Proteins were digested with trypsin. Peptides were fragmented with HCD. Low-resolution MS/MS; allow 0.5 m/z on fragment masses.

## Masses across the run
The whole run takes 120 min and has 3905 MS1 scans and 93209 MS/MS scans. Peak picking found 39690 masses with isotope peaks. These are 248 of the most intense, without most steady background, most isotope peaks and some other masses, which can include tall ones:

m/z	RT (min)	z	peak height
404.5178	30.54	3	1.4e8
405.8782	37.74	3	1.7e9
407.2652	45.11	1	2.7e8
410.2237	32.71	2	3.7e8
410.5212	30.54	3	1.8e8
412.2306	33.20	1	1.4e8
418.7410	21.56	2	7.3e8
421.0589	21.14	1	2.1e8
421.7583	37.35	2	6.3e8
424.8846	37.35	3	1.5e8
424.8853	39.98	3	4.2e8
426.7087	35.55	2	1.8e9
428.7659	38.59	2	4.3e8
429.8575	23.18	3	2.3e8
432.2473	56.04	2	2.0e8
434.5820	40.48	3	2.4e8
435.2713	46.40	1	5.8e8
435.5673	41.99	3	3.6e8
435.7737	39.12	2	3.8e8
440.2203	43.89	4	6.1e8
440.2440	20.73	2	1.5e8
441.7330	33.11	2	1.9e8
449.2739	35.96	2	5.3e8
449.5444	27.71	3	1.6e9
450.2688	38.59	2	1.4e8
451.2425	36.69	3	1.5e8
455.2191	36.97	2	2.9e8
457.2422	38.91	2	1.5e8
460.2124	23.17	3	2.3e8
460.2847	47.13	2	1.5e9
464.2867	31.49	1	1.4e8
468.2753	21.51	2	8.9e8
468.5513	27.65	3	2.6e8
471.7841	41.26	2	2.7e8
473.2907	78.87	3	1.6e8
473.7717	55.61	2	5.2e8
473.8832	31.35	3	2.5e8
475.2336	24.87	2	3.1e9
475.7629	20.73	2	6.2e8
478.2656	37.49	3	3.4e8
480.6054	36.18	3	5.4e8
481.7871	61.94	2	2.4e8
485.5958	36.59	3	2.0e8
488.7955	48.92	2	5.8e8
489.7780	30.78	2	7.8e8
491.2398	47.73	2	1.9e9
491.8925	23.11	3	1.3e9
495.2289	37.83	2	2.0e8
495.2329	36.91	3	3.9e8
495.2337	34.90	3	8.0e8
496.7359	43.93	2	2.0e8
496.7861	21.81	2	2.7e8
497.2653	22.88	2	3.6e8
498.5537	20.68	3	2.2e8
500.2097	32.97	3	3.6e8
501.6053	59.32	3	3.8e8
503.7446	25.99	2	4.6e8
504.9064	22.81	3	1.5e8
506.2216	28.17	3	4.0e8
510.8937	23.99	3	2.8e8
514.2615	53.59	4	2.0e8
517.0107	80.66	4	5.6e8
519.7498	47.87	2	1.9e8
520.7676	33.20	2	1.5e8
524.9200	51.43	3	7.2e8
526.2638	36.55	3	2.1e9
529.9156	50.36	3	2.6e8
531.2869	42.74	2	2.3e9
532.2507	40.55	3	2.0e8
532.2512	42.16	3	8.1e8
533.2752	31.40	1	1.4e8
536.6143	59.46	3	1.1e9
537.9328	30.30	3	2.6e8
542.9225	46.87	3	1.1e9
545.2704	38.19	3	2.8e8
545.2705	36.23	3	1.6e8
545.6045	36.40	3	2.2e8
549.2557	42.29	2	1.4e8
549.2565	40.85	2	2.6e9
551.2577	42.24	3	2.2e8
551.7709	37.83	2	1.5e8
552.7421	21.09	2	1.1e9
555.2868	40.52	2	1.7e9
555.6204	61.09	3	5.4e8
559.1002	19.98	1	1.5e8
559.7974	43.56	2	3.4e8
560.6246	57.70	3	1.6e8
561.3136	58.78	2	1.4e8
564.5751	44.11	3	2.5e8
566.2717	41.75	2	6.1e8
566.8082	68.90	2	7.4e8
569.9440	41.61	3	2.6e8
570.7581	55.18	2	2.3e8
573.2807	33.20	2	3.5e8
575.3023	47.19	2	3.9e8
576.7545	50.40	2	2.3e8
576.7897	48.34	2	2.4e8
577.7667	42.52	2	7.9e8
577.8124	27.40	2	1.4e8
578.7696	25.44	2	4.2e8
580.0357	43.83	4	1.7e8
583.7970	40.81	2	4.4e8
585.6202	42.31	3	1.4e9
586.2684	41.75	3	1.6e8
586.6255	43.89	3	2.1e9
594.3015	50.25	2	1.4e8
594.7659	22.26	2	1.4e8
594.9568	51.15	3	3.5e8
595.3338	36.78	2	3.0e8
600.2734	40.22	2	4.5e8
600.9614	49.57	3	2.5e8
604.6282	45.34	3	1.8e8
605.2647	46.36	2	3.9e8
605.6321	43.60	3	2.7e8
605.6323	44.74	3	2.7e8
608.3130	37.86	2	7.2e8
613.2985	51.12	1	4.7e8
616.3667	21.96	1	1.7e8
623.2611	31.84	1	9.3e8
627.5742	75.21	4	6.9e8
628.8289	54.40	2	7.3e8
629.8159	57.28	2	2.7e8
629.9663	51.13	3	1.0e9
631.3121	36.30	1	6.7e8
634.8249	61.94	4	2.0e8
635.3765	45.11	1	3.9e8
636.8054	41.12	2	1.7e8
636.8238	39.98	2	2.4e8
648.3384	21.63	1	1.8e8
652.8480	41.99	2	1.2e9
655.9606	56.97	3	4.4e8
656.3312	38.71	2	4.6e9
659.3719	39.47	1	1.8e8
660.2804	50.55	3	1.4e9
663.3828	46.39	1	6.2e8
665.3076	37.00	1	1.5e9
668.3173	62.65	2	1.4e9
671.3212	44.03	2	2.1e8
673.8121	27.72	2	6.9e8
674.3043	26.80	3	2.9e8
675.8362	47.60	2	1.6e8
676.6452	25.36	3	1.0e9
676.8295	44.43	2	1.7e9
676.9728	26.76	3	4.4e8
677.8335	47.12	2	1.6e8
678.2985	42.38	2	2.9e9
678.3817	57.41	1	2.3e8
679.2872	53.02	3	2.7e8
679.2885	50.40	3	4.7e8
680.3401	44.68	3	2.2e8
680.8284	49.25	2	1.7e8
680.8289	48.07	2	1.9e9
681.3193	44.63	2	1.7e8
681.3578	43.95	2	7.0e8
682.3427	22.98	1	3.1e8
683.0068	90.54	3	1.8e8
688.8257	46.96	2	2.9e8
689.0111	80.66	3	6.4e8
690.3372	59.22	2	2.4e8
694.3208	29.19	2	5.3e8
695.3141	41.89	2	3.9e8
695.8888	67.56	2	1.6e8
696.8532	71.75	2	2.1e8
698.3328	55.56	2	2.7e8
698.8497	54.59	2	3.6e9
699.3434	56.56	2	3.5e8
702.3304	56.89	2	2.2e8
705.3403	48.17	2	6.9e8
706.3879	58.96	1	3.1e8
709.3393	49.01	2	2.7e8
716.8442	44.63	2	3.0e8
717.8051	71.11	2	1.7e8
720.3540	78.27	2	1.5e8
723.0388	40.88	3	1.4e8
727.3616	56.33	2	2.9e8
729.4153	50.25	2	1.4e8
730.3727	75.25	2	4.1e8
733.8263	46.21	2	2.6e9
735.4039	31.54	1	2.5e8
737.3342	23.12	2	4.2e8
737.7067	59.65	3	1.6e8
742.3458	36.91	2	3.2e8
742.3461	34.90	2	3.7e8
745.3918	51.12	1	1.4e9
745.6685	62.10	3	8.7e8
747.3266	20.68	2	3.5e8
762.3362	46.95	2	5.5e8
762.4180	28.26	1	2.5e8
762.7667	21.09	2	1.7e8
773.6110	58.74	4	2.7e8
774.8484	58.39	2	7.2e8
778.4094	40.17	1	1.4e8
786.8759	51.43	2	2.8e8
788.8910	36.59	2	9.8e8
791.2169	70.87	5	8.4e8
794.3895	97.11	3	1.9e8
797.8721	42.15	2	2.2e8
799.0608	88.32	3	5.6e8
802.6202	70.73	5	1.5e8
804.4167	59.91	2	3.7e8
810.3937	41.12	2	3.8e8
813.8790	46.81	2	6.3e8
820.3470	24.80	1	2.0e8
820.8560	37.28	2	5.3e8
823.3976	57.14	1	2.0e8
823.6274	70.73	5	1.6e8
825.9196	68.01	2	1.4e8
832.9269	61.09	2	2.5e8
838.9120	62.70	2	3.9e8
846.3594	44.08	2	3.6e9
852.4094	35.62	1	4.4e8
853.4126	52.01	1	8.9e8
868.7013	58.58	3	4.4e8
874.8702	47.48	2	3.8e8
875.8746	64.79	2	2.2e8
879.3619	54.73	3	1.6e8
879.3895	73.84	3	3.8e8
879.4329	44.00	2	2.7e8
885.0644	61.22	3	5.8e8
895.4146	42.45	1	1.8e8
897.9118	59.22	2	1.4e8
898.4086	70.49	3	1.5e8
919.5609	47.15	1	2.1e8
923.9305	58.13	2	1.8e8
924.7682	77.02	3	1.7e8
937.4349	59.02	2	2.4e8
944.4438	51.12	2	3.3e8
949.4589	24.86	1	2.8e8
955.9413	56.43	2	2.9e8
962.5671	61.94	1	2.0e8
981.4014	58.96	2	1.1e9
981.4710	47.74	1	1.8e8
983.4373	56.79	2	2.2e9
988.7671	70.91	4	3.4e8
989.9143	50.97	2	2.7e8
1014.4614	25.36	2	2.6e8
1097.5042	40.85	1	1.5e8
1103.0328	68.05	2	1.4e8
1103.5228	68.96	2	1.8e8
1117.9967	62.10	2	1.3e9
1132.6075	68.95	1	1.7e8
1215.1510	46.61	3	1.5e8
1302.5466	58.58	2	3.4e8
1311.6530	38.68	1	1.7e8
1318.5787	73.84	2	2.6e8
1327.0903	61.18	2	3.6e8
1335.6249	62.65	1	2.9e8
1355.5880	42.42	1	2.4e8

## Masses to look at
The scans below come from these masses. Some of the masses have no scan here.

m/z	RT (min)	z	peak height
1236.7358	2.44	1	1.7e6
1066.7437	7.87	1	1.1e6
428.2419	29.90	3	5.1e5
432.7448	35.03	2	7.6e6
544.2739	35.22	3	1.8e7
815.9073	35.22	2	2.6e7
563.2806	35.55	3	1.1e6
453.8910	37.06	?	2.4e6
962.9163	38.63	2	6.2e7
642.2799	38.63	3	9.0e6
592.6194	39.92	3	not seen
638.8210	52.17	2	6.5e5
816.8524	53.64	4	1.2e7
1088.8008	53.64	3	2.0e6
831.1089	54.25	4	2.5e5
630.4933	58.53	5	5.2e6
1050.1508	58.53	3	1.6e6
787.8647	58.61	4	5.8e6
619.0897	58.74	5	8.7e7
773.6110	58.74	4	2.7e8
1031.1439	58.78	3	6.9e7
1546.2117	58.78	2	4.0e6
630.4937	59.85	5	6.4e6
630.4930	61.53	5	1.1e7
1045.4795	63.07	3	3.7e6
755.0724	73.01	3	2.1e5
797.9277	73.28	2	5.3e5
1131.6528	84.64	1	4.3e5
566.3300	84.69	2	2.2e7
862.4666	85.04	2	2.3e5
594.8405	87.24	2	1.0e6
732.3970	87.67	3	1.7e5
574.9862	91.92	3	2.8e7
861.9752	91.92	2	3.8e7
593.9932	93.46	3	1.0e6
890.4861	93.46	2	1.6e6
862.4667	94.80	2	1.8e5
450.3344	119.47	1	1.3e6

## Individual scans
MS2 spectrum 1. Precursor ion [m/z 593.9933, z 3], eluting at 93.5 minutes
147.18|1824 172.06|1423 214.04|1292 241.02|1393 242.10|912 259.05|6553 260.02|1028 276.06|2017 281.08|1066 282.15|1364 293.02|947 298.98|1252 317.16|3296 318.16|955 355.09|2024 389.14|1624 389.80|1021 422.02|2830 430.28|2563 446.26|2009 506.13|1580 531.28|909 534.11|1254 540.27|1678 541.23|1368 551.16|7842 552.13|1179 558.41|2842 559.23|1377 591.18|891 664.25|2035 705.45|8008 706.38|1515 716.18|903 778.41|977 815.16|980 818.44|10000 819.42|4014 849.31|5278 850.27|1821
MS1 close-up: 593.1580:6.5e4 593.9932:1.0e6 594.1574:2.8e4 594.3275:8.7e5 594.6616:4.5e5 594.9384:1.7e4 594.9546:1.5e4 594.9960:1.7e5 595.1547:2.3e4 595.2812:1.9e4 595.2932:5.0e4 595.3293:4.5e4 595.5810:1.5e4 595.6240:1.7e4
Interpreted peaks: 147.18 (y1), 241.02 (b2-H2O), 259.05 (b2), 317.16 (y3), 422.02 (b3), 430.28 (y4), 534.11 (b4-NH3), 540.27 (y5-H2O), 551.16 (b4), 552.13 (b4 isotope), 558.41 (y5), 559.23 (y5 isotope), 664.25 (b5), 705.45 (y6), 706.38 (y6 isotope), 778.41 (b6), 818.44 (y7 or y14^2+), 849.31 (b7), 850.27 (b7 isotope)
Ranking:
  [+57.0215]-SNYELNAILFQLGIK: moderate, 75%
  none of these: very weak, 25%

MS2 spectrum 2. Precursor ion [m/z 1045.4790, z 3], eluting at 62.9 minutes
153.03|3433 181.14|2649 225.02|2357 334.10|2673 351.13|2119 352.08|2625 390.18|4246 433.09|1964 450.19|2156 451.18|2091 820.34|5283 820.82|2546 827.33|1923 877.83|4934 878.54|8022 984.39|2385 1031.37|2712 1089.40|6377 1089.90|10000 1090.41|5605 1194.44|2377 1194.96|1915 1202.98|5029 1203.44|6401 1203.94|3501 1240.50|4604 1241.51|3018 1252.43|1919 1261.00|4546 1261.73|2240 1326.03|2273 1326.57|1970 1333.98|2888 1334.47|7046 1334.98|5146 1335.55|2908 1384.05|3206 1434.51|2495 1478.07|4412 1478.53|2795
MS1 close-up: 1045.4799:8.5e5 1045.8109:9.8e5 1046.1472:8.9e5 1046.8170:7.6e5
Interpreted peaks: 153.03 (a1), 181.14 (b1), 351.13 (b3-H2O), 390.18 (y3), 450.19 (b4-H2O), 820.34 (y13^2+), 827.33 (b7-NH3), 877.83 (y14^2+), 984.39 (y16^2+), 1089.90 (y18^2+), 1194.44 (y20-H2O^2+ or y20-NH3^2+), 1203.44 (y20^2+), 1240.50 (y10), 1241.51 (y10 isotope), 1261.00 (y21^2+), 1334.47 (y22^2+), 1384.05 (y23^2+), 1434.51 (y24^2+), 1478.07 (y25^2+), 1478.53 (b13-NH3)
Ranking:
  [+43.0058]-HSTVFDNLPNPDDRKDYELLC[+57.0215]GDNTR: very weak, 35%
  none of these: moderate, 65%

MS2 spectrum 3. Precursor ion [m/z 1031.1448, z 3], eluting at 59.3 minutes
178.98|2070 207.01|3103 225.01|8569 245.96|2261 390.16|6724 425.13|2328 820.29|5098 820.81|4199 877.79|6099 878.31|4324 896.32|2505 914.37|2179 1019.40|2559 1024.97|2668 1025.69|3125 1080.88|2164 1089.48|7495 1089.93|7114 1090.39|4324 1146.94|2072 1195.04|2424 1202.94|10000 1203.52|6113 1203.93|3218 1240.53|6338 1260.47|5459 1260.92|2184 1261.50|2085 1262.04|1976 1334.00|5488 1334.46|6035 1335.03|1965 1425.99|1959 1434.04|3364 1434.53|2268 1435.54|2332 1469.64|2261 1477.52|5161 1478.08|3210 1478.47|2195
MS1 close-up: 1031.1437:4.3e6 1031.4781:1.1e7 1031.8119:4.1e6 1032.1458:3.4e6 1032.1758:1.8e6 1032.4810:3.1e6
Interpreted peaks: 207.01 (b2-H2O), 225.01 (b2), 390.16 (y3), 425.13 (b4), 820.29 (y13^2+), 877.79 (y14^2+), 896.32 (b8-H2O), 914.37 (b8), 1080.88 (y18-H2O^2+ or y18-NH3^2+), 1089.48 (y18^2+), 1202.94 (y20^2+), 1240.53 (y10), 1260.47 (y21^2+), 1334.46 (y22^2+), 1434.04 (y24^2+), 1435.54 (b13-NH3), 1477.52 (y25^2+)
Ranking:
  HSTVFDNLPNPDDRKDYELLC[+57.0215]GDNTR: strong, 90%

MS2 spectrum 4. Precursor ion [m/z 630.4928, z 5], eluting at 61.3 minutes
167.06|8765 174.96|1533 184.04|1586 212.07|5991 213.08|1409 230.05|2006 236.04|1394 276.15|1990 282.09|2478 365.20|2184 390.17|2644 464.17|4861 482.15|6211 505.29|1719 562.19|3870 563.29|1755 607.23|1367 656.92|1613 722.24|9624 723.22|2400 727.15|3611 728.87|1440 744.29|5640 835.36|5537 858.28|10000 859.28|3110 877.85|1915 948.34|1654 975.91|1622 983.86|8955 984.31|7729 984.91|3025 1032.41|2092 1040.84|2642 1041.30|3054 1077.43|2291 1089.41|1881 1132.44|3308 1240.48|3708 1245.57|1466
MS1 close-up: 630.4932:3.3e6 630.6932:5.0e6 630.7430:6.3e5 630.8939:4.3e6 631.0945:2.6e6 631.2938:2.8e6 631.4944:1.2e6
Against scan 3, the neutral mass is about 57.02 Da heavier. Recurring here: that scan's y3, y10, y14^2+ and y18^2+. Moved by the same mass: that scan's b2 to 282.09, b4 to 482.15.
Interpreted peaks: 167.06 (a1), 174.96 (y1), 276.15 (y2), 282.09 (b2), 365.20 (b3-H2O), 390.17 (y3), 464.17 (b4-H2O), 482.15 (b4), 505.29 (y4), 562.19 (y5), 563.29 (y5 isotope), 722.24 (y6), 723.22 (y6 isotope), 744.29 (b6), 835.36 (y7), 858.28 (b7), 859.28 (b7 isotope), 877.85 (y14^2+), 948.34 (y8), 983.86 (y16^2+), 1032.41 (y17-NH3^2+ or y17-H2O^2+), 1041.30 (y17^2+), 1077.43 (y9), 1089.41 (y18^2+), 1240.48 (y10)
Ranking:
  [+57.0215]-HSTVFDNLPNPDDRKDYELLC[+57.0215]GDNTR: weak, 60%
  H[+57.0215]STVFDNLPNPDDRKDYELLC[+57.0215]GDNTR: very weak, 15%
  none of these: very weak, 25%
The site of the modification is ambiguous.

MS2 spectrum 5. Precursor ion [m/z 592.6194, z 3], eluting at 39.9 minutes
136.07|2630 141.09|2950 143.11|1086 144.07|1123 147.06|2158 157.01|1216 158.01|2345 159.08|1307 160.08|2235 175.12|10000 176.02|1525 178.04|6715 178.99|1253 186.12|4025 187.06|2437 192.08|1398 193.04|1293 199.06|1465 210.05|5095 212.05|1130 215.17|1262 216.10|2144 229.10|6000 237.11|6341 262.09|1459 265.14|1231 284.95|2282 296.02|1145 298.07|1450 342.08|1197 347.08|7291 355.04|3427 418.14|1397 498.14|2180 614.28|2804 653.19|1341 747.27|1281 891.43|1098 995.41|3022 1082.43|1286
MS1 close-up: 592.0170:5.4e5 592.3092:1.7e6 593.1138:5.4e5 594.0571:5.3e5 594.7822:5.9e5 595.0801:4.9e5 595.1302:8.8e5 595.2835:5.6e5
Interpreted peaks: 136.07 (Imm-Y), 147.06 (y1), 229.10 (y4^2+ or y2-NH3), 237.11 (a2), 265.14 (b2), 498.14 (y9^2+), 995.41 (y9), 1082.43 (y10)
Ranking:
  TYLDVTSPSC[+57.0215]GHNPVK as its M+1 isotope: weak, 55%
  none of these: weak, 45%

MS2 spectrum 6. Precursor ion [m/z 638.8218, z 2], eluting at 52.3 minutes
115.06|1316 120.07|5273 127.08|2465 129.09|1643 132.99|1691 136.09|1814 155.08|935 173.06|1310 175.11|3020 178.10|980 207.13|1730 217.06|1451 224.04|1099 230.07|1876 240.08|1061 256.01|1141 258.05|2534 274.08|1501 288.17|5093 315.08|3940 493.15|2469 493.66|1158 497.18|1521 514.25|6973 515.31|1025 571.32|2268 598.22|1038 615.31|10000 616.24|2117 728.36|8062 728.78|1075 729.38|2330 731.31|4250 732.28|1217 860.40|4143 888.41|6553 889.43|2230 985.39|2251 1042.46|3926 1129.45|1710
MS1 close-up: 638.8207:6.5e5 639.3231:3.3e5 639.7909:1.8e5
Interpreted peaks: 175.11 (y1), 207.13 (a2), 217.06 (b2-H2O), 274.08 (b3-H2O), 288.17 (y2), 493.15 (y8^2+), 497.18 (y4-NH3), 514.25 (y4), 515.31 (y4 isotope), 598.22 (y5-NH3), 615.31 (y5), 616.24 (y5 isotope), 728.36 (y6), 860.40 (b8), 888.41 (y7), 889.43 (y7 isotope), 985.39 (y8), 1042.46 (y9), 1129.45 (y10)
Ranking:
  FSGPC[+57.0215]ITPEIR: very strong, 99%

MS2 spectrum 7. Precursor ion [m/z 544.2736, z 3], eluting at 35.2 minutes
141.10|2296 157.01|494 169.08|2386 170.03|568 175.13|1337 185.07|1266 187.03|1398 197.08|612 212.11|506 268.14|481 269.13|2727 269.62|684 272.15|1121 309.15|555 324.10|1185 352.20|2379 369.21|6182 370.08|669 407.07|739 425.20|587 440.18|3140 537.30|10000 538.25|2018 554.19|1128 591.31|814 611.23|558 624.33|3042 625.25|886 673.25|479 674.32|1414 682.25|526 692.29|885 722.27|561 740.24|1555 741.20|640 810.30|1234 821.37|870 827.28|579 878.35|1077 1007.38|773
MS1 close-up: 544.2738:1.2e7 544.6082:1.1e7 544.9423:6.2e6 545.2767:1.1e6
Interpreted peaks: 157.01 (y1-H2O), 169.08 (a2), 175.13 (y1), 185.07 (y3^2+), 197.08 (b2), 268.14 (b3), 269.13 (y5^2+), 272.15 (y2), 352.20 (y3-NH3), 369.21 (y3), 370.08 (y3 isotope), 440.18 (y4), 537.30 (y5), 538.25 (y5 isotope), 591.31 (b6), 624.33 (y6), 625.25 (y6 isotope), 673.25 (y13-H2O^2+), 674.32 (b7-H2O), 682.25 (y13^2+), 692.29 (b7), 810.30 (y8), 821.37 (b8), 878.35 (b9), 1007.38 (b10)
Ranking:
  VPAPPETEGESPAPPR: very strong, 99%

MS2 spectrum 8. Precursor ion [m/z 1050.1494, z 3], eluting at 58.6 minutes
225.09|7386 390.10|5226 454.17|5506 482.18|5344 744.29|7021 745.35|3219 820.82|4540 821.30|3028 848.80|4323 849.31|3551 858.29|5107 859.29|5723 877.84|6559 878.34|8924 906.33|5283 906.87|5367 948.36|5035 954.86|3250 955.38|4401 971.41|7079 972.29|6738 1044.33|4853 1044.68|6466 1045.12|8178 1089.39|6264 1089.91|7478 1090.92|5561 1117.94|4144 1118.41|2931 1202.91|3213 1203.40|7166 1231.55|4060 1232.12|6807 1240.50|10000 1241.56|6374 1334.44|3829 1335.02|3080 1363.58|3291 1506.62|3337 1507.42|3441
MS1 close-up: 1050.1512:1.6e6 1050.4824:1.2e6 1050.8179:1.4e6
Interpreted peaks: -
Ranking: no peptide assigned

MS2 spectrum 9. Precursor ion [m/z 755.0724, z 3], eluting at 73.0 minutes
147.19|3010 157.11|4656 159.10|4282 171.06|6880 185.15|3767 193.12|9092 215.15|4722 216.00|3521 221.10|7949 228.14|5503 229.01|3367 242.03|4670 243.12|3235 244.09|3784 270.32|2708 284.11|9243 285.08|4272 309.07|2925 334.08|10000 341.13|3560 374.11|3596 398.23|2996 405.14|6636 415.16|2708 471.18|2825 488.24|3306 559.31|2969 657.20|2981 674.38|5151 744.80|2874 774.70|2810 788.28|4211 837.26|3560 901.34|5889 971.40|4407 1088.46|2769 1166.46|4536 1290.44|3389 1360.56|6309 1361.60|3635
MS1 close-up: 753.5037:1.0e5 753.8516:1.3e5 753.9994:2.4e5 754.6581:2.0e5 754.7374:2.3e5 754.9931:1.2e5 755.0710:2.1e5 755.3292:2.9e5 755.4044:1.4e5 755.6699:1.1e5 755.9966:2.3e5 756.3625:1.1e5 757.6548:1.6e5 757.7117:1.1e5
Interpreted peaks: 147.19 (y1), 159.10 (Imm-W), 193.12 (a2), 221.10 (b2), 242.03 (y2-H2O), 334.08 (b3), 374.11 (y3), 405.14 (b4), 471.18 (y4-NH3), 488.24 (y4), 657.20 (y5-NH3), 674.38 (y5 or b7), 744.80 (y13^2+), 788.28 (y6), 901.34 (y7), 1360.56 (y12 or b14)
Ranking:
  GYLAVAVVKASDADLNWNNLK as its M+2 isotope: very strong, 99%

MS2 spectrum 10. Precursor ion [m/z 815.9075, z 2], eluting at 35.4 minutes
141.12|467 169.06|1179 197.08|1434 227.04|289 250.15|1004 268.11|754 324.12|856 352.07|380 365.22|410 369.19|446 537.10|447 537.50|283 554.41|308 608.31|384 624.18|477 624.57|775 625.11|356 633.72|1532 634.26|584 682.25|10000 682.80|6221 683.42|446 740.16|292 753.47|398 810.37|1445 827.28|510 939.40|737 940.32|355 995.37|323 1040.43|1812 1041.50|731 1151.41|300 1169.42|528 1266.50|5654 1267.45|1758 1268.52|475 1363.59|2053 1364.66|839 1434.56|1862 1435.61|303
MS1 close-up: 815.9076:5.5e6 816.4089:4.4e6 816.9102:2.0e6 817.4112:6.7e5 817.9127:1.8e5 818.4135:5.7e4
The same neutral mass as scan 7, at another charge and at about the same time. The peaks in common include that scan's b2, b3, y3, y5, y6, y8 and y13^2+.
Interpreted peaks: 169.06 (a2), 197.08 (b2), 250.15 (b3-H2O), 268.11 (b3), 352.07 (y3-NH3), 365.22 (b4), 369.19 (y3), 537.10 (y5), 624.18 (y6), 633.72 (y12^2+), 682.25 (y13^2+), 753.47 (y7), 810.37 (y8), 939.40 (y9), 940.32 (y9 isotope), 1040.43 (y10), 1041.50 (y10 isotope), 1151.41 (y11-H2O), 1169.42 (y11), 1266.50 (y12), 1267.45 (y12 isotope), 1363.59 (y13), 1364.66 (y13 isotope), 1434.56 (y14), 1435.61 (y14 isotope)
Ranking:
  VPAPPETEGESPAPPR: very strong, 99%

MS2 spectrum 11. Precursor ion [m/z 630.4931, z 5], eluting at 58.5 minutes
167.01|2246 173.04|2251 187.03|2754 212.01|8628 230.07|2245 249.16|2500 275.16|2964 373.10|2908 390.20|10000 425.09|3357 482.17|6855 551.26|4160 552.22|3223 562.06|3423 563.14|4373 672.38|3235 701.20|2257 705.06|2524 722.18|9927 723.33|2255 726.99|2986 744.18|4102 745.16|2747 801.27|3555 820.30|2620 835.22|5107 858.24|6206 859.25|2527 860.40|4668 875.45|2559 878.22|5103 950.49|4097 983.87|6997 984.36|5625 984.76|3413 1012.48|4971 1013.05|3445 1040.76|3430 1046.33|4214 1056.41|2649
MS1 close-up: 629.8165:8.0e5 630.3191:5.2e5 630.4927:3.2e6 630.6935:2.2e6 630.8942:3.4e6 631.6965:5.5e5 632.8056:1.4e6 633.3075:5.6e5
Interpreted peaks: 167.01 (a1), 373.10 (y3-NH3 or b6^2+), 390.20 (y3), 482.17 (b4), 562.06 (y5), 705.06 (y6-NH3), 722.18 (y6), 723.33 (y6 isotope), 744.18 (b6), 820.30 (y13^2+), 835.22 (y7), 858.24 (b7), 859.25 (b7 isotope), 878.22 (y14^2+), 983.87 (y16^2+), 1040.76 (y17^2+)
Ranking:
  [+57.0215]-HSTVFDNLPNPDDRKDYELLC[+57.0215]GDNTR: weak, 45%
  H[+57.0215]STVFDNLPNPDDRKDYELLC[+57.0215]GDNTR: very weak, 20%
  HSTVFD[+57.0215]NLPNPDDRKDYELLC[+57.0215]GDNTR: very weak, 5%
  none of these: very weak, 30%
The site of the modification is ambiguous.

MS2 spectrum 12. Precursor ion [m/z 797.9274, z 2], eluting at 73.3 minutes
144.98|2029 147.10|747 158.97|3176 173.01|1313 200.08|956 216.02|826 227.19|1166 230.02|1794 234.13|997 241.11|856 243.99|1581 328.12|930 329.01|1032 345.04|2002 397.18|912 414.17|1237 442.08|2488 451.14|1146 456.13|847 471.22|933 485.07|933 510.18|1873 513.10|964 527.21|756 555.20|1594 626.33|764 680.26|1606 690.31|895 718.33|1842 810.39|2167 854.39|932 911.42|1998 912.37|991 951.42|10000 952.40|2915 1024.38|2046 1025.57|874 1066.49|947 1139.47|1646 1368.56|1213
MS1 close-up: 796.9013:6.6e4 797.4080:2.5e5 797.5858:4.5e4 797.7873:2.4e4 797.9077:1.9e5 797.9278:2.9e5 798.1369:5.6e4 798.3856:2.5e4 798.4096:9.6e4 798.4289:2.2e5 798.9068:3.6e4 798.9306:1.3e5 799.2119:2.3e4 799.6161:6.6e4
Interpreted peaks: 227.19 (b2), 328.12 (b3), 451.14 (y3), 456.13 (b4), 810.39 (y6), 854.39 (a8), 911.42 (y7), 912.37 (y7 isotope), 1024.38 (y8), 1025.57 (y8 isotope), 1139.47 (y9), 1368.56 (y11)
Ranking:
  IITQDITPFDYIR: very strong, 99%

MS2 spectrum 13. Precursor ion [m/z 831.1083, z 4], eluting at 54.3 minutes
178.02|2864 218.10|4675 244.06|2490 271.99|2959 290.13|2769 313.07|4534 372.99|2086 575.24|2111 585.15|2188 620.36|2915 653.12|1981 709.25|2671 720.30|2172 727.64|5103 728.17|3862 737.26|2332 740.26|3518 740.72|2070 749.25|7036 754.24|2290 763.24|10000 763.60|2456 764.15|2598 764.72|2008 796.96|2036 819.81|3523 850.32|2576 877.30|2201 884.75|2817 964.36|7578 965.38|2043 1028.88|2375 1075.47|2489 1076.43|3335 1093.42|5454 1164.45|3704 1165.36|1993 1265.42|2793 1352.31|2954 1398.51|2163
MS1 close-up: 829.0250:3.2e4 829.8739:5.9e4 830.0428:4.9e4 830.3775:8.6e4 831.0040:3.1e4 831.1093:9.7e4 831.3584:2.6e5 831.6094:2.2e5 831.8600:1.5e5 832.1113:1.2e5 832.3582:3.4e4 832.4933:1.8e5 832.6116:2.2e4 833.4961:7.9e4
Interpreted peaks: 218.10 (y2), 313.07 (y3-H2O), 620.36 (y5), 720.30 (b18^3+), 727.64 (b12^2+), 749.25 (y6), 763.24 (b13^2+), 819.81 (b14^2+), 850.32 (y7), 884.75 (b15^2+), 964.36 (y8), 965.38 (y8 isotope), 1028.88 (b17^2+), 1075.47 (y9-H2O), 1076.43 (y9-NH3), 1093.42 (y9), 1164.45 (y10), 1165.36 (y10 isotope), 1265.42 (y11)
Ranking:
  [+57.0215]-TKC[+57.0215]DRWSGFSDGAIEC[+57.0215]ETAENTEEC[+57.0215]IAK: very weak, 10%
  TKC[+57.0215]DRWSGFSD[+57.0215]GAIEC[+57.0215]ETAENTEEC[+57.0215]IAK: very weak, 10%
  TKC[+57.0215]D[+57.0215]RWSGFSDGAIEC[+57.0215]ETAENTEEC[+57.0215]IAK: very weak, 5%
  none of these: moderate, 75%
The site of the modification is ambiguous.

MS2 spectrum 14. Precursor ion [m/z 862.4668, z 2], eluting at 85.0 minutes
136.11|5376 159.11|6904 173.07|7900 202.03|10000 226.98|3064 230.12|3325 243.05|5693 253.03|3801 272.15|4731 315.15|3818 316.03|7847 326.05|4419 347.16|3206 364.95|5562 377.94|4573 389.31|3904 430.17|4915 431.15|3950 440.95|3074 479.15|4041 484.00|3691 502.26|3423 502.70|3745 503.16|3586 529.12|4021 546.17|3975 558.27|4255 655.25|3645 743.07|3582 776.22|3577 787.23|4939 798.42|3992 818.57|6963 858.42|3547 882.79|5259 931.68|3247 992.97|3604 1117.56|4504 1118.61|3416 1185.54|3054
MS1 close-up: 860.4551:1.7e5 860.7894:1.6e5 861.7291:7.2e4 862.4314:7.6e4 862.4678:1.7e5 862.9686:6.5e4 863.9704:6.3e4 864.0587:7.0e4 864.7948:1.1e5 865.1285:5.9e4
Interpreted peaks: 136.11 (Imm-Y), 202.03 (b2), 364.95 (b3), 430.17 (y4), 558.27 (y5), 818.57 (y7), 931.68 (y8), 1117.56 (y10), 1118.61 (y10 isotope)
Ranking:
  SNYELN[+0.9840]AILFQLGIK: strong, 95%

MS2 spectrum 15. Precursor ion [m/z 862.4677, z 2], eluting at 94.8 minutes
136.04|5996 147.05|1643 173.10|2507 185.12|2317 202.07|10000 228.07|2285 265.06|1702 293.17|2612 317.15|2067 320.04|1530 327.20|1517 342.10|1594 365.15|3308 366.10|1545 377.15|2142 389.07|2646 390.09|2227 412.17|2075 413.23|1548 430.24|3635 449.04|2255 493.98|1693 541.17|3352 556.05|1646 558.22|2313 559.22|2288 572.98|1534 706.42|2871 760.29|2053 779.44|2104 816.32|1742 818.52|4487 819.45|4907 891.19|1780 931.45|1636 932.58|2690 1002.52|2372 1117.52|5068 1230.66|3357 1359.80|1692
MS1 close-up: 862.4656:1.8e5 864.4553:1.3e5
Same precursor as scan 14, but 10 min later. A modification may sit on another residue here, which would move the fragments between the two sites. The peaks in common include that scan's b2, b3, y4 and y10.
Interpreted peaks: 136.04 (Imm-Y), 147.05 (y1), 185.12 (b2-NH3), 202.07 (b2), 317.15 (y3), 365.15 (b3), 412.17 (y4-H2O), 430.24 (y4), 541.17 (y5-H2O), 706.42 (y6), 819.45 (y7), 932.58 (y8), 1117.52 (y10), 1230.66 (y11), 1359.80 (y12)
Ranking:
  SNYELNAILFQ[+0.9840]LGIK: weak, 60%
  SNYELN[+0.9840]AILFQLGIK: very weak, 35%
The site of the modification is ambiguous.

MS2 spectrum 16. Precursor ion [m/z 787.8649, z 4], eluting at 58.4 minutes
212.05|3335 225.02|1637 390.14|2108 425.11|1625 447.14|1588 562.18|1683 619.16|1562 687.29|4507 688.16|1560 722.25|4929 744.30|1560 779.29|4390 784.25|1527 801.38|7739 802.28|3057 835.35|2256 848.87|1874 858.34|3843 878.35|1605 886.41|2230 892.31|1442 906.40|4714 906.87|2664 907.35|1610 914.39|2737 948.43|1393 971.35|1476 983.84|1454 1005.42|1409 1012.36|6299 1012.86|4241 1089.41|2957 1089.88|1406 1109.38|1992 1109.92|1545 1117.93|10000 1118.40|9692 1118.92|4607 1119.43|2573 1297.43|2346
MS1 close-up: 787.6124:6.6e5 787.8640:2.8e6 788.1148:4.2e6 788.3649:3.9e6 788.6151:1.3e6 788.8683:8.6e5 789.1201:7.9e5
Interpreted peaks: 225.02 (b2), 390.14 (y3), 425.11 (b4), 447.14 (y7^2+), 562.18 (y4), 619.16 (y5), 687.29 (b6), 688.16 (b6 isotope), 779.29 (y6), 784.25 (b7-NH3), 801.38 (b7), 802.28 (b7 isotope), 848.87 (y13^2+), 886.41 (a8), 892.31 (y7), 906.40 (y14^2+), 914.39 (b8), 1005.42 (y8), 1012.36 (y16^2+), 1117.93 (y18^2+), 1297.43 (y10)
Ranking:
  HSTVFDNLPNPDDRKDYELLC[+57.0215]GD[+57.0215]NTR: weak, 40%
  HSTVFDNLPNPDDRKDYE[+57.0215]LLC[+57.0215]GDNTR: very weak, 15%
  HSTVFDNLPNPDDRKD[+57.0215]YELLC[+57.0215]GDNTR: very weak, 5%
  none of these: weak, 40%
The site of the modification is ambiguous.

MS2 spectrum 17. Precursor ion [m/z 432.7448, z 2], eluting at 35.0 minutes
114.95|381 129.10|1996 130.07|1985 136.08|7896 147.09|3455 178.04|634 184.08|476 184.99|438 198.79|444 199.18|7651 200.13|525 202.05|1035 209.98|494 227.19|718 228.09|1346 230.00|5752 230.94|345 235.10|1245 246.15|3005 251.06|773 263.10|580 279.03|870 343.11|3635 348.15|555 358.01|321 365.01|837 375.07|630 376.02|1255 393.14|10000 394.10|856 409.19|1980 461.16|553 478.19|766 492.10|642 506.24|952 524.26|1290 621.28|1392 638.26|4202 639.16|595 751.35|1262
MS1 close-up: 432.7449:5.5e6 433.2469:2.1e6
Interpreted peaks: 129.10 (y1-H2O), 136.08 (Imm-Y), 147.09 (y1), 199.18 (a2), 227.19 (b2), 228.09 (y2-H2O), 246.15 (y2), 409.19 (y3), 506.24 (y4-H2O), 524.26 (y4), 621.28 (y5-NH3), 638.26 (y5), 639.16 (y5 isotope), 751.35 (y6)
Ranking:
  LINDYVK: strong, 90%

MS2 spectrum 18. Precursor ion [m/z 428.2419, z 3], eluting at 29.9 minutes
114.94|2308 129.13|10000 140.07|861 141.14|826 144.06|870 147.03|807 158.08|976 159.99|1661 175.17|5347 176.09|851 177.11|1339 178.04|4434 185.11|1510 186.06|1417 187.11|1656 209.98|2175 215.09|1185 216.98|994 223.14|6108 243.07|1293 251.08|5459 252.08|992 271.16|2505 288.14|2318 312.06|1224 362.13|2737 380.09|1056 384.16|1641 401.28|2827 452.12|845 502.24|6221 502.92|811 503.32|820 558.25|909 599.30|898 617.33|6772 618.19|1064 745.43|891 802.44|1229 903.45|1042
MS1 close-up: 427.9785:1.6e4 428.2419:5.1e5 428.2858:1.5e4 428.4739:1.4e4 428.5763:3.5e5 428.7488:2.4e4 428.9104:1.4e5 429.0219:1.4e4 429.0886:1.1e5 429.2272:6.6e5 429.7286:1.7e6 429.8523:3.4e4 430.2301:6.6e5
Interpreted peaks: 158.08 (y1-NH3), 175.17 (y1), 223.14 (a2), 251.08 (b2), 271.16 (y2-NH3), 288.14 (y2), 362.13 (b3-H2O), 380.09 (b3), 401.28 (y3), 452.12 (y8^2+), 502.24 (y4), 599.30 (y5-H2O), 617.33 (y5), 618.19 (y5 isotope), 745.43 (y6), 802.44 (y7), 903.45 (y8)
Ranking:
  HLETGKDTLLR: very strong, 99%

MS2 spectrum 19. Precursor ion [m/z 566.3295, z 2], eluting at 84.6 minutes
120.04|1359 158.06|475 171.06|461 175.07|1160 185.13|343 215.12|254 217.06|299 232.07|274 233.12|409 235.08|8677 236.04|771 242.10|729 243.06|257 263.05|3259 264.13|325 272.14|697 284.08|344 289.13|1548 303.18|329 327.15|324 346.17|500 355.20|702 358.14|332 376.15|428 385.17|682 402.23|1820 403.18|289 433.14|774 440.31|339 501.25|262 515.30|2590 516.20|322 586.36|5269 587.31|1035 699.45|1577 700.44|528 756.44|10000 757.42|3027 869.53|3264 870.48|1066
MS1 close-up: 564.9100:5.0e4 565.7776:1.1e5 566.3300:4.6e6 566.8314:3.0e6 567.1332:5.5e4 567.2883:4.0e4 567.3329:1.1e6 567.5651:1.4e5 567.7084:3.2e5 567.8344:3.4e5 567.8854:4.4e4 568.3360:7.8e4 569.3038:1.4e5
Interpreted peaks: 120.04 (Imm-F), 158.06 (y1-NH3), 175.07 (y1), 215.12 (y2-NH3), 232.07 (y2), 235.08 (a2), 263.05 (b2), 272.14 (y3-NH3), 289.13 (y3), 358.14 (b3-H2O), 376.15 (b3), 385.17 (y4-NH3), 402.23 (y4), 403.18 (y4 isotope), 433.14 (b4), 515.30 (y5), 516.20 (y5 isotope), 586.36 (y6), 587.31 (y6 isotope), 699.45 (y7), 700.44 (y7 isotope), 756.44 (y8), 757.42 (y8 isotope), 869.53 (y9), 870.48 (y9 isotope)
Ranking:
  DFLGLALLGGR: very strong, 99%

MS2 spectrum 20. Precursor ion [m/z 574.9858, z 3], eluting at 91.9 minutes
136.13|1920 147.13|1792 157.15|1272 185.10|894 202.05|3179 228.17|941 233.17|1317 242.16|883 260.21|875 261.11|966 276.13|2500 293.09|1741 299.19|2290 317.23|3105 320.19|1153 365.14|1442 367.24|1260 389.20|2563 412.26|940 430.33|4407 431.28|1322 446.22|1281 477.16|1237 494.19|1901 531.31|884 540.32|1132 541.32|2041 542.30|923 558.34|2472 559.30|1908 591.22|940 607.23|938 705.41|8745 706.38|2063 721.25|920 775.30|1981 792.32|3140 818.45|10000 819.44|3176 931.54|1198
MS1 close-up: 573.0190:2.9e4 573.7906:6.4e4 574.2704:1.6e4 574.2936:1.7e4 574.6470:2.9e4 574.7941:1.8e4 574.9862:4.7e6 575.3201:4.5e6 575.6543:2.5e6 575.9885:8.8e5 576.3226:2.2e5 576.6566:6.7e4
Compared with scan 14, the neutral mass is about 0.98 Da lighter. The peaks in common include scan 14's b2, b3, y4, y5 and y8.
Interpreted peaks: 136.13 (Imm-Y), 147.13 (y1), 185.10 (b2-NH3), 202.05 (b2), 242.16 (y2-H2O), 260.21 (y2), 299.19 (y3-H2O), 317.23 (y3), 365.14 (b3), 412.26 (y4-H2O), 430.33 (y4), 431.28 (y4 isotope), 477.16 (b4-NH3), 494.19 (b4), 540.32 (y5-H2O), 541.32 (y5-NH3), 542.30 (y5-NH3 isotope), 558.34 (y5), 607.23 (b5), 705.41 (y6), 706.38 (y6 isotope), 721.25 (b6), 775.30 (b7-NH3), 792.32 (b7), 818.45 (y14^2+ or y7), 931.54 (y8)
Ranking:
  SNYELNAILFQLGIK: very strong, 99%

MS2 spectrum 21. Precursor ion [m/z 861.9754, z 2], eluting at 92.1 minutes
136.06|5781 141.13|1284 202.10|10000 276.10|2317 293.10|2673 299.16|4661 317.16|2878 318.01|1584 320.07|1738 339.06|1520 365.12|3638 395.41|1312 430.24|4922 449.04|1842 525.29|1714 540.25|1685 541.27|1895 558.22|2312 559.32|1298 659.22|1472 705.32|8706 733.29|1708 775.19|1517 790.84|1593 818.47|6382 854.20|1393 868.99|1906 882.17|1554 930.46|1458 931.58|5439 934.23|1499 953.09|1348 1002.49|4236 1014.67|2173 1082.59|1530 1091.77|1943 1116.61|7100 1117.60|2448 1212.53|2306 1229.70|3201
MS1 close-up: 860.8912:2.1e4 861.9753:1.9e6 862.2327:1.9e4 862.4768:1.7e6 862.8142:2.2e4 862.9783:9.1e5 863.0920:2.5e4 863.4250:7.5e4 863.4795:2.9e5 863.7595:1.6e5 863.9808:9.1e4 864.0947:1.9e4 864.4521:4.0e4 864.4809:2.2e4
The same neutral mass as scan 20, in a different charge state and at about the same time. Recurring here: scan 20's b2, b3, y3, y4, y5, y6 and y8.
Interpreted peaks: 136.06 (Imm-Y), 202.10 (b2), 299.16 (y3-H2O), 317.16 (y3), 365.12 (b3), 430.24 (y4), 540.25 (y5-H2O), 541.27 (y5-NH3), 558.22 (y5), 705.32 (y6), 775.19 (b7-NH3), 818.47 (y7), 931.58 (y8), 1002.49 (y9), 1116.61 (y10), 1117.60 (y10 isotope), 1229.70 (y11)
Ranking:
  SNYELNAILFQLGIK: very strong, 99%

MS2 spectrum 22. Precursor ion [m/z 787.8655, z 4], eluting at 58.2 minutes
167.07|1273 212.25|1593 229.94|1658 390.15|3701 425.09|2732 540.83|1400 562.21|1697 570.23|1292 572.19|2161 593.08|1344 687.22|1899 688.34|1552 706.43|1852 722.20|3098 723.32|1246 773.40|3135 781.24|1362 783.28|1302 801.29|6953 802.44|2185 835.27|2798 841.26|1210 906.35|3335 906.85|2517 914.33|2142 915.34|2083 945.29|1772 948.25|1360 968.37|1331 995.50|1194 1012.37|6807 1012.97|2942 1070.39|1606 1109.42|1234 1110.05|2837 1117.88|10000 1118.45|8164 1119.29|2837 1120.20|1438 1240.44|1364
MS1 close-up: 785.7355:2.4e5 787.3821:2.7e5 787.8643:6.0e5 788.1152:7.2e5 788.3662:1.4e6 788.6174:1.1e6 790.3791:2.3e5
Interpreted peaks: 390.15 (y3), 425.09 (b4), 562.21 (y5), 572.19 (b5), 687.22 (b6), 722.20 (y6), 723.32 (y6 isotope), 801.29 (b7), 802.44 (b7 isotope), 835.27 (y7), 906.35 (y14^2+), 914.33 (b8), 948.25 (y8), 1012.37 (y16^2+), 1109.42 (y18-NH3^2+ or y18-H2O^2+), 1117.88 (y18^2+), 1240.44 (y10)
Ranking:
  HSTVFDNLPNPDDRKD[+57.0215]YELLC[+57.0215]GDNTR: very weak, 30%
  HSTVFDNLPNPDD[+57.0215]RKDYELLC[+57.0215]GDNTR: very weak, 25%
  HSTVFDNLPNPDDRK[+57.0215]DYELLC[+57.0215]GDNTR: very weak, 15%
  HSTVFDNLPNPDDRKDYE[+57.0215]LLC[+57.0215]GDNTR: very weak, 15%
  none of these: very weak, 15%
The site of the modification is ambiguous.

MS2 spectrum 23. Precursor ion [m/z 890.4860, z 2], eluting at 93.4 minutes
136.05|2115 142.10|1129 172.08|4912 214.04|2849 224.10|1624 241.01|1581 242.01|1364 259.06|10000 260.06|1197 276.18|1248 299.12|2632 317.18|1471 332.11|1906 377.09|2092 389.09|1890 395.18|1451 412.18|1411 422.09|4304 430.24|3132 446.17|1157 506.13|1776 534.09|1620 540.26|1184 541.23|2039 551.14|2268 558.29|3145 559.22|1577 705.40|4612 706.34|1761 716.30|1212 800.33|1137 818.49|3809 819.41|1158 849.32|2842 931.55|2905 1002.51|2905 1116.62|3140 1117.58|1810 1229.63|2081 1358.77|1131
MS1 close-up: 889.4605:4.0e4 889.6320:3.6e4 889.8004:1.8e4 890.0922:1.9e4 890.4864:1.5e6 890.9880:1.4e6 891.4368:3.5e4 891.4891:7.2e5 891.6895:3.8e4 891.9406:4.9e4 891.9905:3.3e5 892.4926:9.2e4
Against scan 21, the neutral mass is about 57.02 Da heavier. Recurring here: scan 21's y4, y5, y6, y7, y8, y9, y10 and y11. Moved by the same mass: that scan's b2 to 259.06, b3 to 422.09.
Interpreted peaks: 136.05 (Imm-Y), 241.01 (b2-H2O), 259.06 (b2), 299.12 (y3-H2O), 317.18 (y3), 412.18 (y4-H2O), 422.09 (b3), 430.24 (y4), 534.09 (b4-NH3), 540.26 (y5-H2O), 541.23 (y5-NH3), 551.14 (b4), 558.29 (y5), 705.40 (y6), 706.34 (y6 isotope), 818.49 (y7), 819.41 (y7 isotope), 849.32 (b7), 931.55 (y8), 1002.51 (y9), 1116.62 (y10), 1117.58 (y10 isotope), 1229.63 (y11), 1358.77 (y12)
Ranking:
  [+57.0215]-SNYELNAILFQLGIK: moderate, 75%
  none of these: very weak, 25%

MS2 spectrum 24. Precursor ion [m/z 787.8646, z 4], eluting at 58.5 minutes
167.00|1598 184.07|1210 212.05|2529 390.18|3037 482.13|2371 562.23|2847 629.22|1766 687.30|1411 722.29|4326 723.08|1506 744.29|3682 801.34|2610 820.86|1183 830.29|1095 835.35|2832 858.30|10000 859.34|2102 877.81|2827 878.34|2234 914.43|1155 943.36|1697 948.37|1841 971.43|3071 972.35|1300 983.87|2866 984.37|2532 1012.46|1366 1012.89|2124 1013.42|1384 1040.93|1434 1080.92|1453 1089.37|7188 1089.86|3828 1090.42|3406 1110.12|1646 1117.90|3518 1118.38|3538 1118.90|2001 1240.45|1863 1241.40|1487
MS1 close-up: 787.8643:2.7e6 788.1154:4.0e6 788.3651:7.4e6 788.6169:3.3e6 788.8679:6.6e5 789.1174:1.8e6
Interpreted peaks: -
Ranking: not identified

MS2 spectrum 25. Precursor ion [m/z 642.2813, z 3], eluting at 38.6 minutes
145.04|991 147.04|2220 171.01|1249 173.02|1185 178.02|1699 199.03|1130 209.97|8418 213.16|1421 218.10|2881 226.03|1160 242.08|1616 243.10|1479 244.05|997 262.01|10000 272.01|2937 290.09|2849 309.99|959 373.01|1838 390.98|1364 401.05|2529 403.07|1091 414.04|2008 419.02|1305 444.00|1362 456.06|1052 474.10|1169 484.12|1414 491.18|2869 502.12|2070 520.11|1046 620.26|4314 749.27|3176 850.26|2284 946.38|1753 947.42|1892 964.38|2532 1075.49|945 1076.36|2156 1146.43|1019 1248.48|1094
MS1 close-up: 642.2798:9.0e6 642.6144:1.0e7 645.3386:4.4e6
Interpreted peaks: 147.04 (y1), 218.10 (y2), 242.08 (b3), 491.18 (y4), 620.26 (y5), 749.27 (y6), 850.26 (y7), 946.38 (y8-H2O), 964.38 (y8), 1075.49 (b10 or y9-H2O), 1076.36 (y9-NH3), 1146.43 (y10-H2O), 1248.48 (y11-NH3)
Ranking:
  GAIEC[+57.0215]ETAENTEEC[+57.0215]IAK: very strong, 99%

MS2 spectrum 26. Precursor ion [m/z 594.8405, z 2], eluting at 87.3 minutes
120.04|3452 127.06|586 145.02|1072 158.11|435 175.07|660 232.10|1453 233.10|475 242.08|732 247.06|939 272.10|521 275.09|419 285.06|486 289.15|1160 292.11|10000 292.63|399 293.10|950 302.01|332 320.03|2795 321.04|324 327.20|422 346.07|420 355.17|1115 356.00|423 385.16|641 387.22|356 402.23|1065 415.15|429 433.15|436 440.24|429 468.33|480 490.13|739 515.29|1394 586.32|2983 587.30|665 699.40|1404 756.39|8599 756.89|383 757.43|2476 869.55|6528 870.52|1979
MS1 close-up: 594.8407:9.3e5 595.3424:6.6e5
Interpreted peaks: 120.04 (Imm-F), 145.02 (a1), 158.11 (y1-NH3), 175.07 (y1), 232.10 (y2), 272.10 (y3-NH3), 289.15 (y3), 292.11 (a2), 302.01 (b2-H2O), 320.03 (b2), 385.16 (y4-NH3), 402.23 (y4), 415.15 (b3-H2O), 433.15 (b3), 490.13 (b4), 515.29 (y5), 586.32 (y6), 587.30 (y6 isotope), 699.40 (y7), 756.39 (y8), 869.55 (y9), 870.52 (y9 isotope)
Ranking:
  [+57.0215]-DFLGLALLGGR: weak, 40%
  D[+57.0215]FLGLALLGGR: very weak, 30%
  none of these: very weak, 30%
The site of the modification is ambiguous.

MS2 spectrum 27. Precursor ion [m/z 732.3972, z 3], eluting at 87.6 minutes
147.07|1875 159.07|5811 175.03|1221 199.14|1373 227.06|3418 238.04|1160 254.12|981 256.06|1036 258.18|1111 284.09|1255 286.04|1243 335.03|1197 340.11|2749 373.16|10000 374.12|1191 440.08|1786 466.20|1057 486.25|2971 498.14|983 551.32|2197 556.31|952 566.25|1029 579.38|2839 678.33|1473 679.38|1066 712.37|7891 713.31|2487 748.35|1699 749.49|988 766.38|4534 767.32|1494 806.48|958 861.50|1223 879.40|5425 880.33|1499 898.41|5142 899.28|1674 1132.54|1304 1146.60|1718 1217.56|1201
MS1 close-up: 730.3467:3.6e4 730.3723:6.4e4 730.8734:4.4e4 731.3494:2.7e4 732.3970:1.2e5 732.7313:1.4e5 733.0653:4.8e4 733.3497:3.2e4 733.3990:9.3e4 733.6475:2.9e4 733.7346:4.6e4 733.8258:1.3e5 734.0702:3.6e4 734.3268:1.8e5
Interpreted peaks: 147.07 (y1), 159.07 (Imm-W), 258.18 (y2-H2O), 284.09 (b2-NH3), 373.16 (y3), 374.12 (y3 isotope), 486.25 (y4), 556.31 (b5), 712.37 (y6), 713.31 (y6 isotope), 748.35 (b7-H2O), 749.49 (b7-H2O isotope), 766.38 (b7), 767.32 (b7 isotope), 861.50 (b8-H2O), 879.40 (b8), 880.33 (b8 isotope), 898.41 (y7), 899.28 (y7 isotope), 1146.60 (y9), 1217.56 (y10)
Ranking:
  [+57.0215]-DKPTGPLLVATFWPELPEK: very weak, 30%
  D[+57.0215]KPTGPLLVATFWPELPEK: very weak, 30%
  DK[+57.0215]PTGPLLVATFWPELPEK: very weak, 15%
  none of these: very weak, 25%
The site of the modification is ambiguous.

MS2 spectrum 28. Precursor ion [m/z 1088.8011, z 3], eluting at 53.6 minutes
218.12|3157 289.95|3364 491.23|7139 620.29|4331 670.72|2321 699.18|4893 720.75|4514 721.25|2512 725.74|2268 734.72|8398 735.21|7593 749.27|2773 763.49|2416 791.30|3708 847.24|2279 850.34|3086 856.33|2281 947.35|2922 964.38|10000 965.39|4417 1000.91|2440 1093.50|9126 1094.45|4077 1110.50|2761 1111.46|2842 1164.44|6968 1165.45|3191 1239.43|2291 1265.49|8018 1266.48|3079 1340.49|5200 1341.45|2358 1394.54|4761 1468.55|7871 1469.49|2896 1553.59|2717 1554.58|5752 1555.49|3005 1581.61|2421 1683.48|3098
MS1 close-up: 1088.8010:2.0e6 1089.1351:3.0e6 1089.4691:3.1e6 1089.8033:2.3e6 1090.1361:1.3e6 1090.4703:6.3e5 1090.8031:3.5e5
Against scan 25, this peptide measures about 1339.56 Da heavier. Shared peaks include that scan's y2, y4, y5, y6, y7 and y8. Moved by the same mass: scan 25's b3 to 1581.61 (b14 here).
Interpreted peaks: 218.12 (y2), 491.23 (y4), 620.29 (y5), 670.72 (b11^2+), 699.18 (b12^2+), 725.74 (b13-H2O^2+), 734.72 (b13^2+), 749.27 (y6), 791.30 (b14^2+), 847.24 (b6), 850.34 (y7), 856.33 (b15^2+), 947.35 (y8-NH3), 964.38 (y8), 965.39 (y8 isotope), 1000.91 (b17^2+), 1093.50 (y9), 1094.45 (y9 isotope), 1110.50 (a9), 1164.44 (y10), 1165.45 (y10 isotope), 1265.49 (y11), 1266.48 (y11 isotope), 1340.49 (b11), 1341.45 (b11 isotope), 1394.54 (y12), 1468.55 (b13), 1469.49 (b13 isotope), 1554.58 (y13), 1555.49 (y13 isotope), 1581.61 (b14), 1683.48 (y14)
Ranking:
  TKC[+57.0215]DRWSGFSDGAIEC[+57.0215]ETAENTEEC[+57.0215]IAK: very strong, 99%

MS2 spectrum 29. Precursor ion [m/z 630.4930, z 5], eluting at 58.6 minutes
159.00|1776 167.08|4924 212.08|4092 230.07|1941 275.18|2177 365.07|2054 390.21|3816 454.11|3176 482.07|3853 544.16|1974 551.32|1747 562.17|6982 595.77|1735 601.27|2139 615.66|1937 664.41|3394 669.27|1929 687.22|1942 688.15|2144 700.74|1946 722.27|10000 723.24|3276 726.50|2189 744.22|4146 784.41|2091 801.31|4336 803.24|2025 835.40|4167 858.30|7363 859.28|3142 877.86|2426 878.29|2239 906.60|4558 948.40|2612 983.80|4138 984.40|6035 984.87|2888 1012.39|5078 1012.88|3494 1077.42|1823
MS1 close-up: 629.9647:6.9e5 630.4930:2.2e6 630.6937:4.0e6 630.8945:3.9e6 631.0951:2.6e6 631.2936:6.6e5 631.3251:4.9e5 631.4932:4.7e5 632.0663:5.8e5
Interpreted peaks: 167.08 (a1), 365.07 (b3-H2O), 390.21 (y3), 482.07 (b4), 544.16 (y5-H2O), 562.17 (y5), 601.27 (a5), 722.27 (y6), 723.24 (y6 isotope), 744.22 (b6), 835.40 (y7), 858.30 (b7), 859.28 (b7 isotope), 877.86 (y14^2+), 948.40 (y8), 984.40 (y16^2+), 1077.42 (y9)
Ranking:
  [+57.0215]-HSTVFDNLPNPDDRKDYELLC[+57.0215]GDNTR: very weak, 30%
  H[+57.0215]STVFDNLPNPDDRKDYELLC[+57.0215]GDNTR: very weak, 5%
  none of these: moderate, 65%
The site of the modification is ambiguous.

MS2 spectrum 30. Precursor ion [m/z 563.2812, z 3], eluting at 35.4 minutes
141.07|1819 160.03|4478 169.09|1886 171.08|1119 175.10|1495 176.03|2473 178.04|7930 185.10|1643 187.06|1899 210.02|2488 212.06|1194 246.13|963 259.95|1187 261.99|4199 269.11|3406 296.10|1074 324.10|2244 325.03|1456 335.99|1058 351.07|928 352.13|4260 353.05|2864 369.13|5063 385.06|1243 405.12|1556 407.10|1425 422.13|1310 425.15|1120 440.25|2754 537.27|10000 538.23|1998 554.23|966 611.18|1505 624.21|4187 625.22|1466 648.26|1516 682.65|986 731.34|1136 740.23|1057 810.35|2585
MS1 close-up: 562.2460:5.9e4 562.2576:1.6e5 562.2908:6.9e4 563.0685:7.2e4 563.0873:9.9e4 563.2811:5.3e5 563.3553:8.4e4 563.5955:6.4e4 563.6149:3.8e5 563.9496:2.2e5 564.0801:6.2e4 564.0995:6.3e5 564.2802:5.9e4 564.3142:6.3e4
Against scan 10, this peptide measures about 57.02 Da heavier. The peaks in common include that scan's y3, y5, y6 and y8. Shifted by that mass: scan 10's b4 to 422.13.
Interpreted peaks: 175.10 (y1), 185.10 (y3^2+), 269.11 (y5^2+), 352.13 (y3-NH3), 369.13 (y3), 422.13 (b4), 440.25 (y4), 537.27 (y5), 538.23 (y5 isotope), 624.21 (y6), 625.22 (y6 isotope), 648.26 (b6), 731.34 (b7-H2O), 810.35 (y8)
Ranking:
  [+57.0215]-VPAPPETEGESPAPPR: moderate, 70%
  none of these: very weak, 30%

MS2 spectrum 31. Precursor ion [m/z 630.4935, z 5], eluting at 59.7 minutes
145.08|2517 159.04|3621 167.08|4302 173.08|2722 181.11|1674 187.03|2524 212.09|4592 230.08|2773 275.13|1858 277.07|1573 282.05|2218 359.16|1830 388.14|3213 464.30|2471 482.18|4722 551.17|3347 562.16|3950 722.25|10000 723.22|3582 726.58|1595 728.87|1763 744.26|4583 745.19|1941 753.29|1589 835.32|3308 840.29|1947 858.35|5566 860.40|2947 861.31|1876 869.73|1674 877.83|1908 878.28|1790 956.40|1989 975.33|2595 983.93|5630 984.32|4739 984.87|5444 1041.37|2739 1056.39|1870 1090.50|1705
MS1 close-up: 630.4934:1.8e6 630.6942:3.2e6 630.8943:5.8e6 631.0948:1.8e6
Interpreted peaks: 167.08 (a1), 282.05 (b2), 482.18 (b4), 562.16 (y5), 722.25 (y6), 723.22 (y6 isotope), 726.58 (y18^3+), 744.26 (b6), 745.19 (b6 isotope), 835.32 (y7), 840.29 (b7-H2O), 858.35 (b7), 877.83 (y14^2+), 956.40 (y24^3+), 983.93 (y16^2+), 1041.37 (y17^2+)
Ranking:
  [+57.0215]-HSTVFDNLPNPDDRKDYELLC[+57.0215]GDNTR: very weak, 30%
  H[+57.0215]STVFDNLPNPDDRKDYELLC[+57.0215]GDNTR: very weak, 5%
  none of these: moderate, 65%
The site of the modification is ambiguous.

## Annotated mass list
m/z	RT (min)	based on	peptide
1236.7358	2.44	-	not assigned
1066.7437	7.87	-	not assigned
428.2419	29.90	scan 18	HLETGKDTLLR
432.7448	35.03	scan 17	LINDYVK
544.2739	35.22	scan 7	VPAPPETEGESPAPPR
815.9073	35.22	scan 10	VPAPPETEGESPAPPR
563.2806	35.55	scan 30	[+57.0215]-VPAPPETEGESPAPPR (uncertain)
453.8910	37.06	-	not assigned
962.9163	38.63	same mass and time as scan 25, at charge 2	GAIEC[+57.0215]ETAENTEEC[+57.0215]IAK
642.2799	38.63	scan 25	GAIEC[+57.0215]ETAENTEEC[+57.0215]IAK
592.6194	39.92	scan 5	TYLDVTSPSC[+57.0215]GHNPVK as its M+1 isotope (uncertain)
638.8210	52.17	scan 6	FSGPC[+57.0215]ITPEIR
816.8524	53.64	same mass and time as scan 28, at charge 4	TKC[+57.0215]DRWSGFSDGAIEC[+57.0215]ETAENTEEC[+57.0215]IAK
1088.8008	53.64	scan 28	TKC[+57.0215]DRWSGFSDGAIEC[+57.0215]ETAENTEEC[+57.0215]IAK
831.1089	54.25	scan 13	[+57.0215]-TKC[+57.0215]DRWSGFSDGAIEC[+57.0215]ETAENTEEC[+57.0215]IAK (only a guess)
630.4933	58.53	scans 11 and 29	[+57.0215]-HSTVFDNLPNPDDRKDYELLC[+57.0215]GDNTR (only a guess)
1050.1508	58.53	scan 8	not assigned
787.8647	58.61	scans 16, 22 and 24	HSTVFDNLPNPDDRKDYELLC[+57.0215]GD[+57.0215]NTR (only a guess)
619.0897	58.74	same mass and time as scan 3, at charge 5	HSTVFDNLPNPDDRKDYELLC[+57.0215]GDNTR
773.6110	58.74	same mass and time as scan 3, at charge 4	HSTVFDNLPNPDDRKDYELLC[+57.0215]GDNTR
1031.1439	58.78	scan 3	HSTVFDNLPNPDDRKDYELLC[+57.0215]GDNTR
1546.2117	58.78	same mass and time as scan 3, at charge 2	HSTVFDNLPNPDDRKDYELLC[+57.0215]GDNTR
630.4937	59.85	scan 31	[+57.0215]-HSTVFDNLPNPDDRKDYELLC[+57.0215]GDNTR (only a guess)
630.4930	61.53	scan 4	[+57.0215]-HSTVFDNLPNPDDRKDYELLC[+57.0215]GDNTR (uncertain)
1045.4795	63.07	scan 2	[+43.0058]-HSTVFDNLPNPDDRKDYELLC[+57.0215]GDNTR (only a guess)
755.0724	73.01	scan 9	GYLAVAVVKASDADLNWNNLK as its M+2 isotope
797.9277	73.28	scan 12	IITQDITPFDYIR
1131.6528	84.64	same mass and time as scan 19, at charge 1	DFLGLALLGGR
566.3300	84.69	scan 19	DFLGLALLGGR
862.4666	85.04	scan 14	SNYELN[+0.9840]AILFQLGIK
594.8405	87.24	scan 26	[+57.0215]-DFLGLALLGGR (only a guess)
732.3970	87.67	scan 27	[+57.0215]-DKPTGPLLVATFWPELPEK (only a guess)
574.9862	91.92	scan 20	SNYELNAILFQLGIK
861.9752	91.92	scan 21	SNYELNAILFQLGIK
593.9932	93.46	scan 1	[+57.0215]-SNYELNAILFQLGIK (uncertain)
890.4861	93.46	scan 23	[+57.0215]-SNYELNAILFQLGIK (uncertain)
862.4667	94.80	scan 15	SNYELNAILFQ[+0.9840]LGIK (site uncertain)
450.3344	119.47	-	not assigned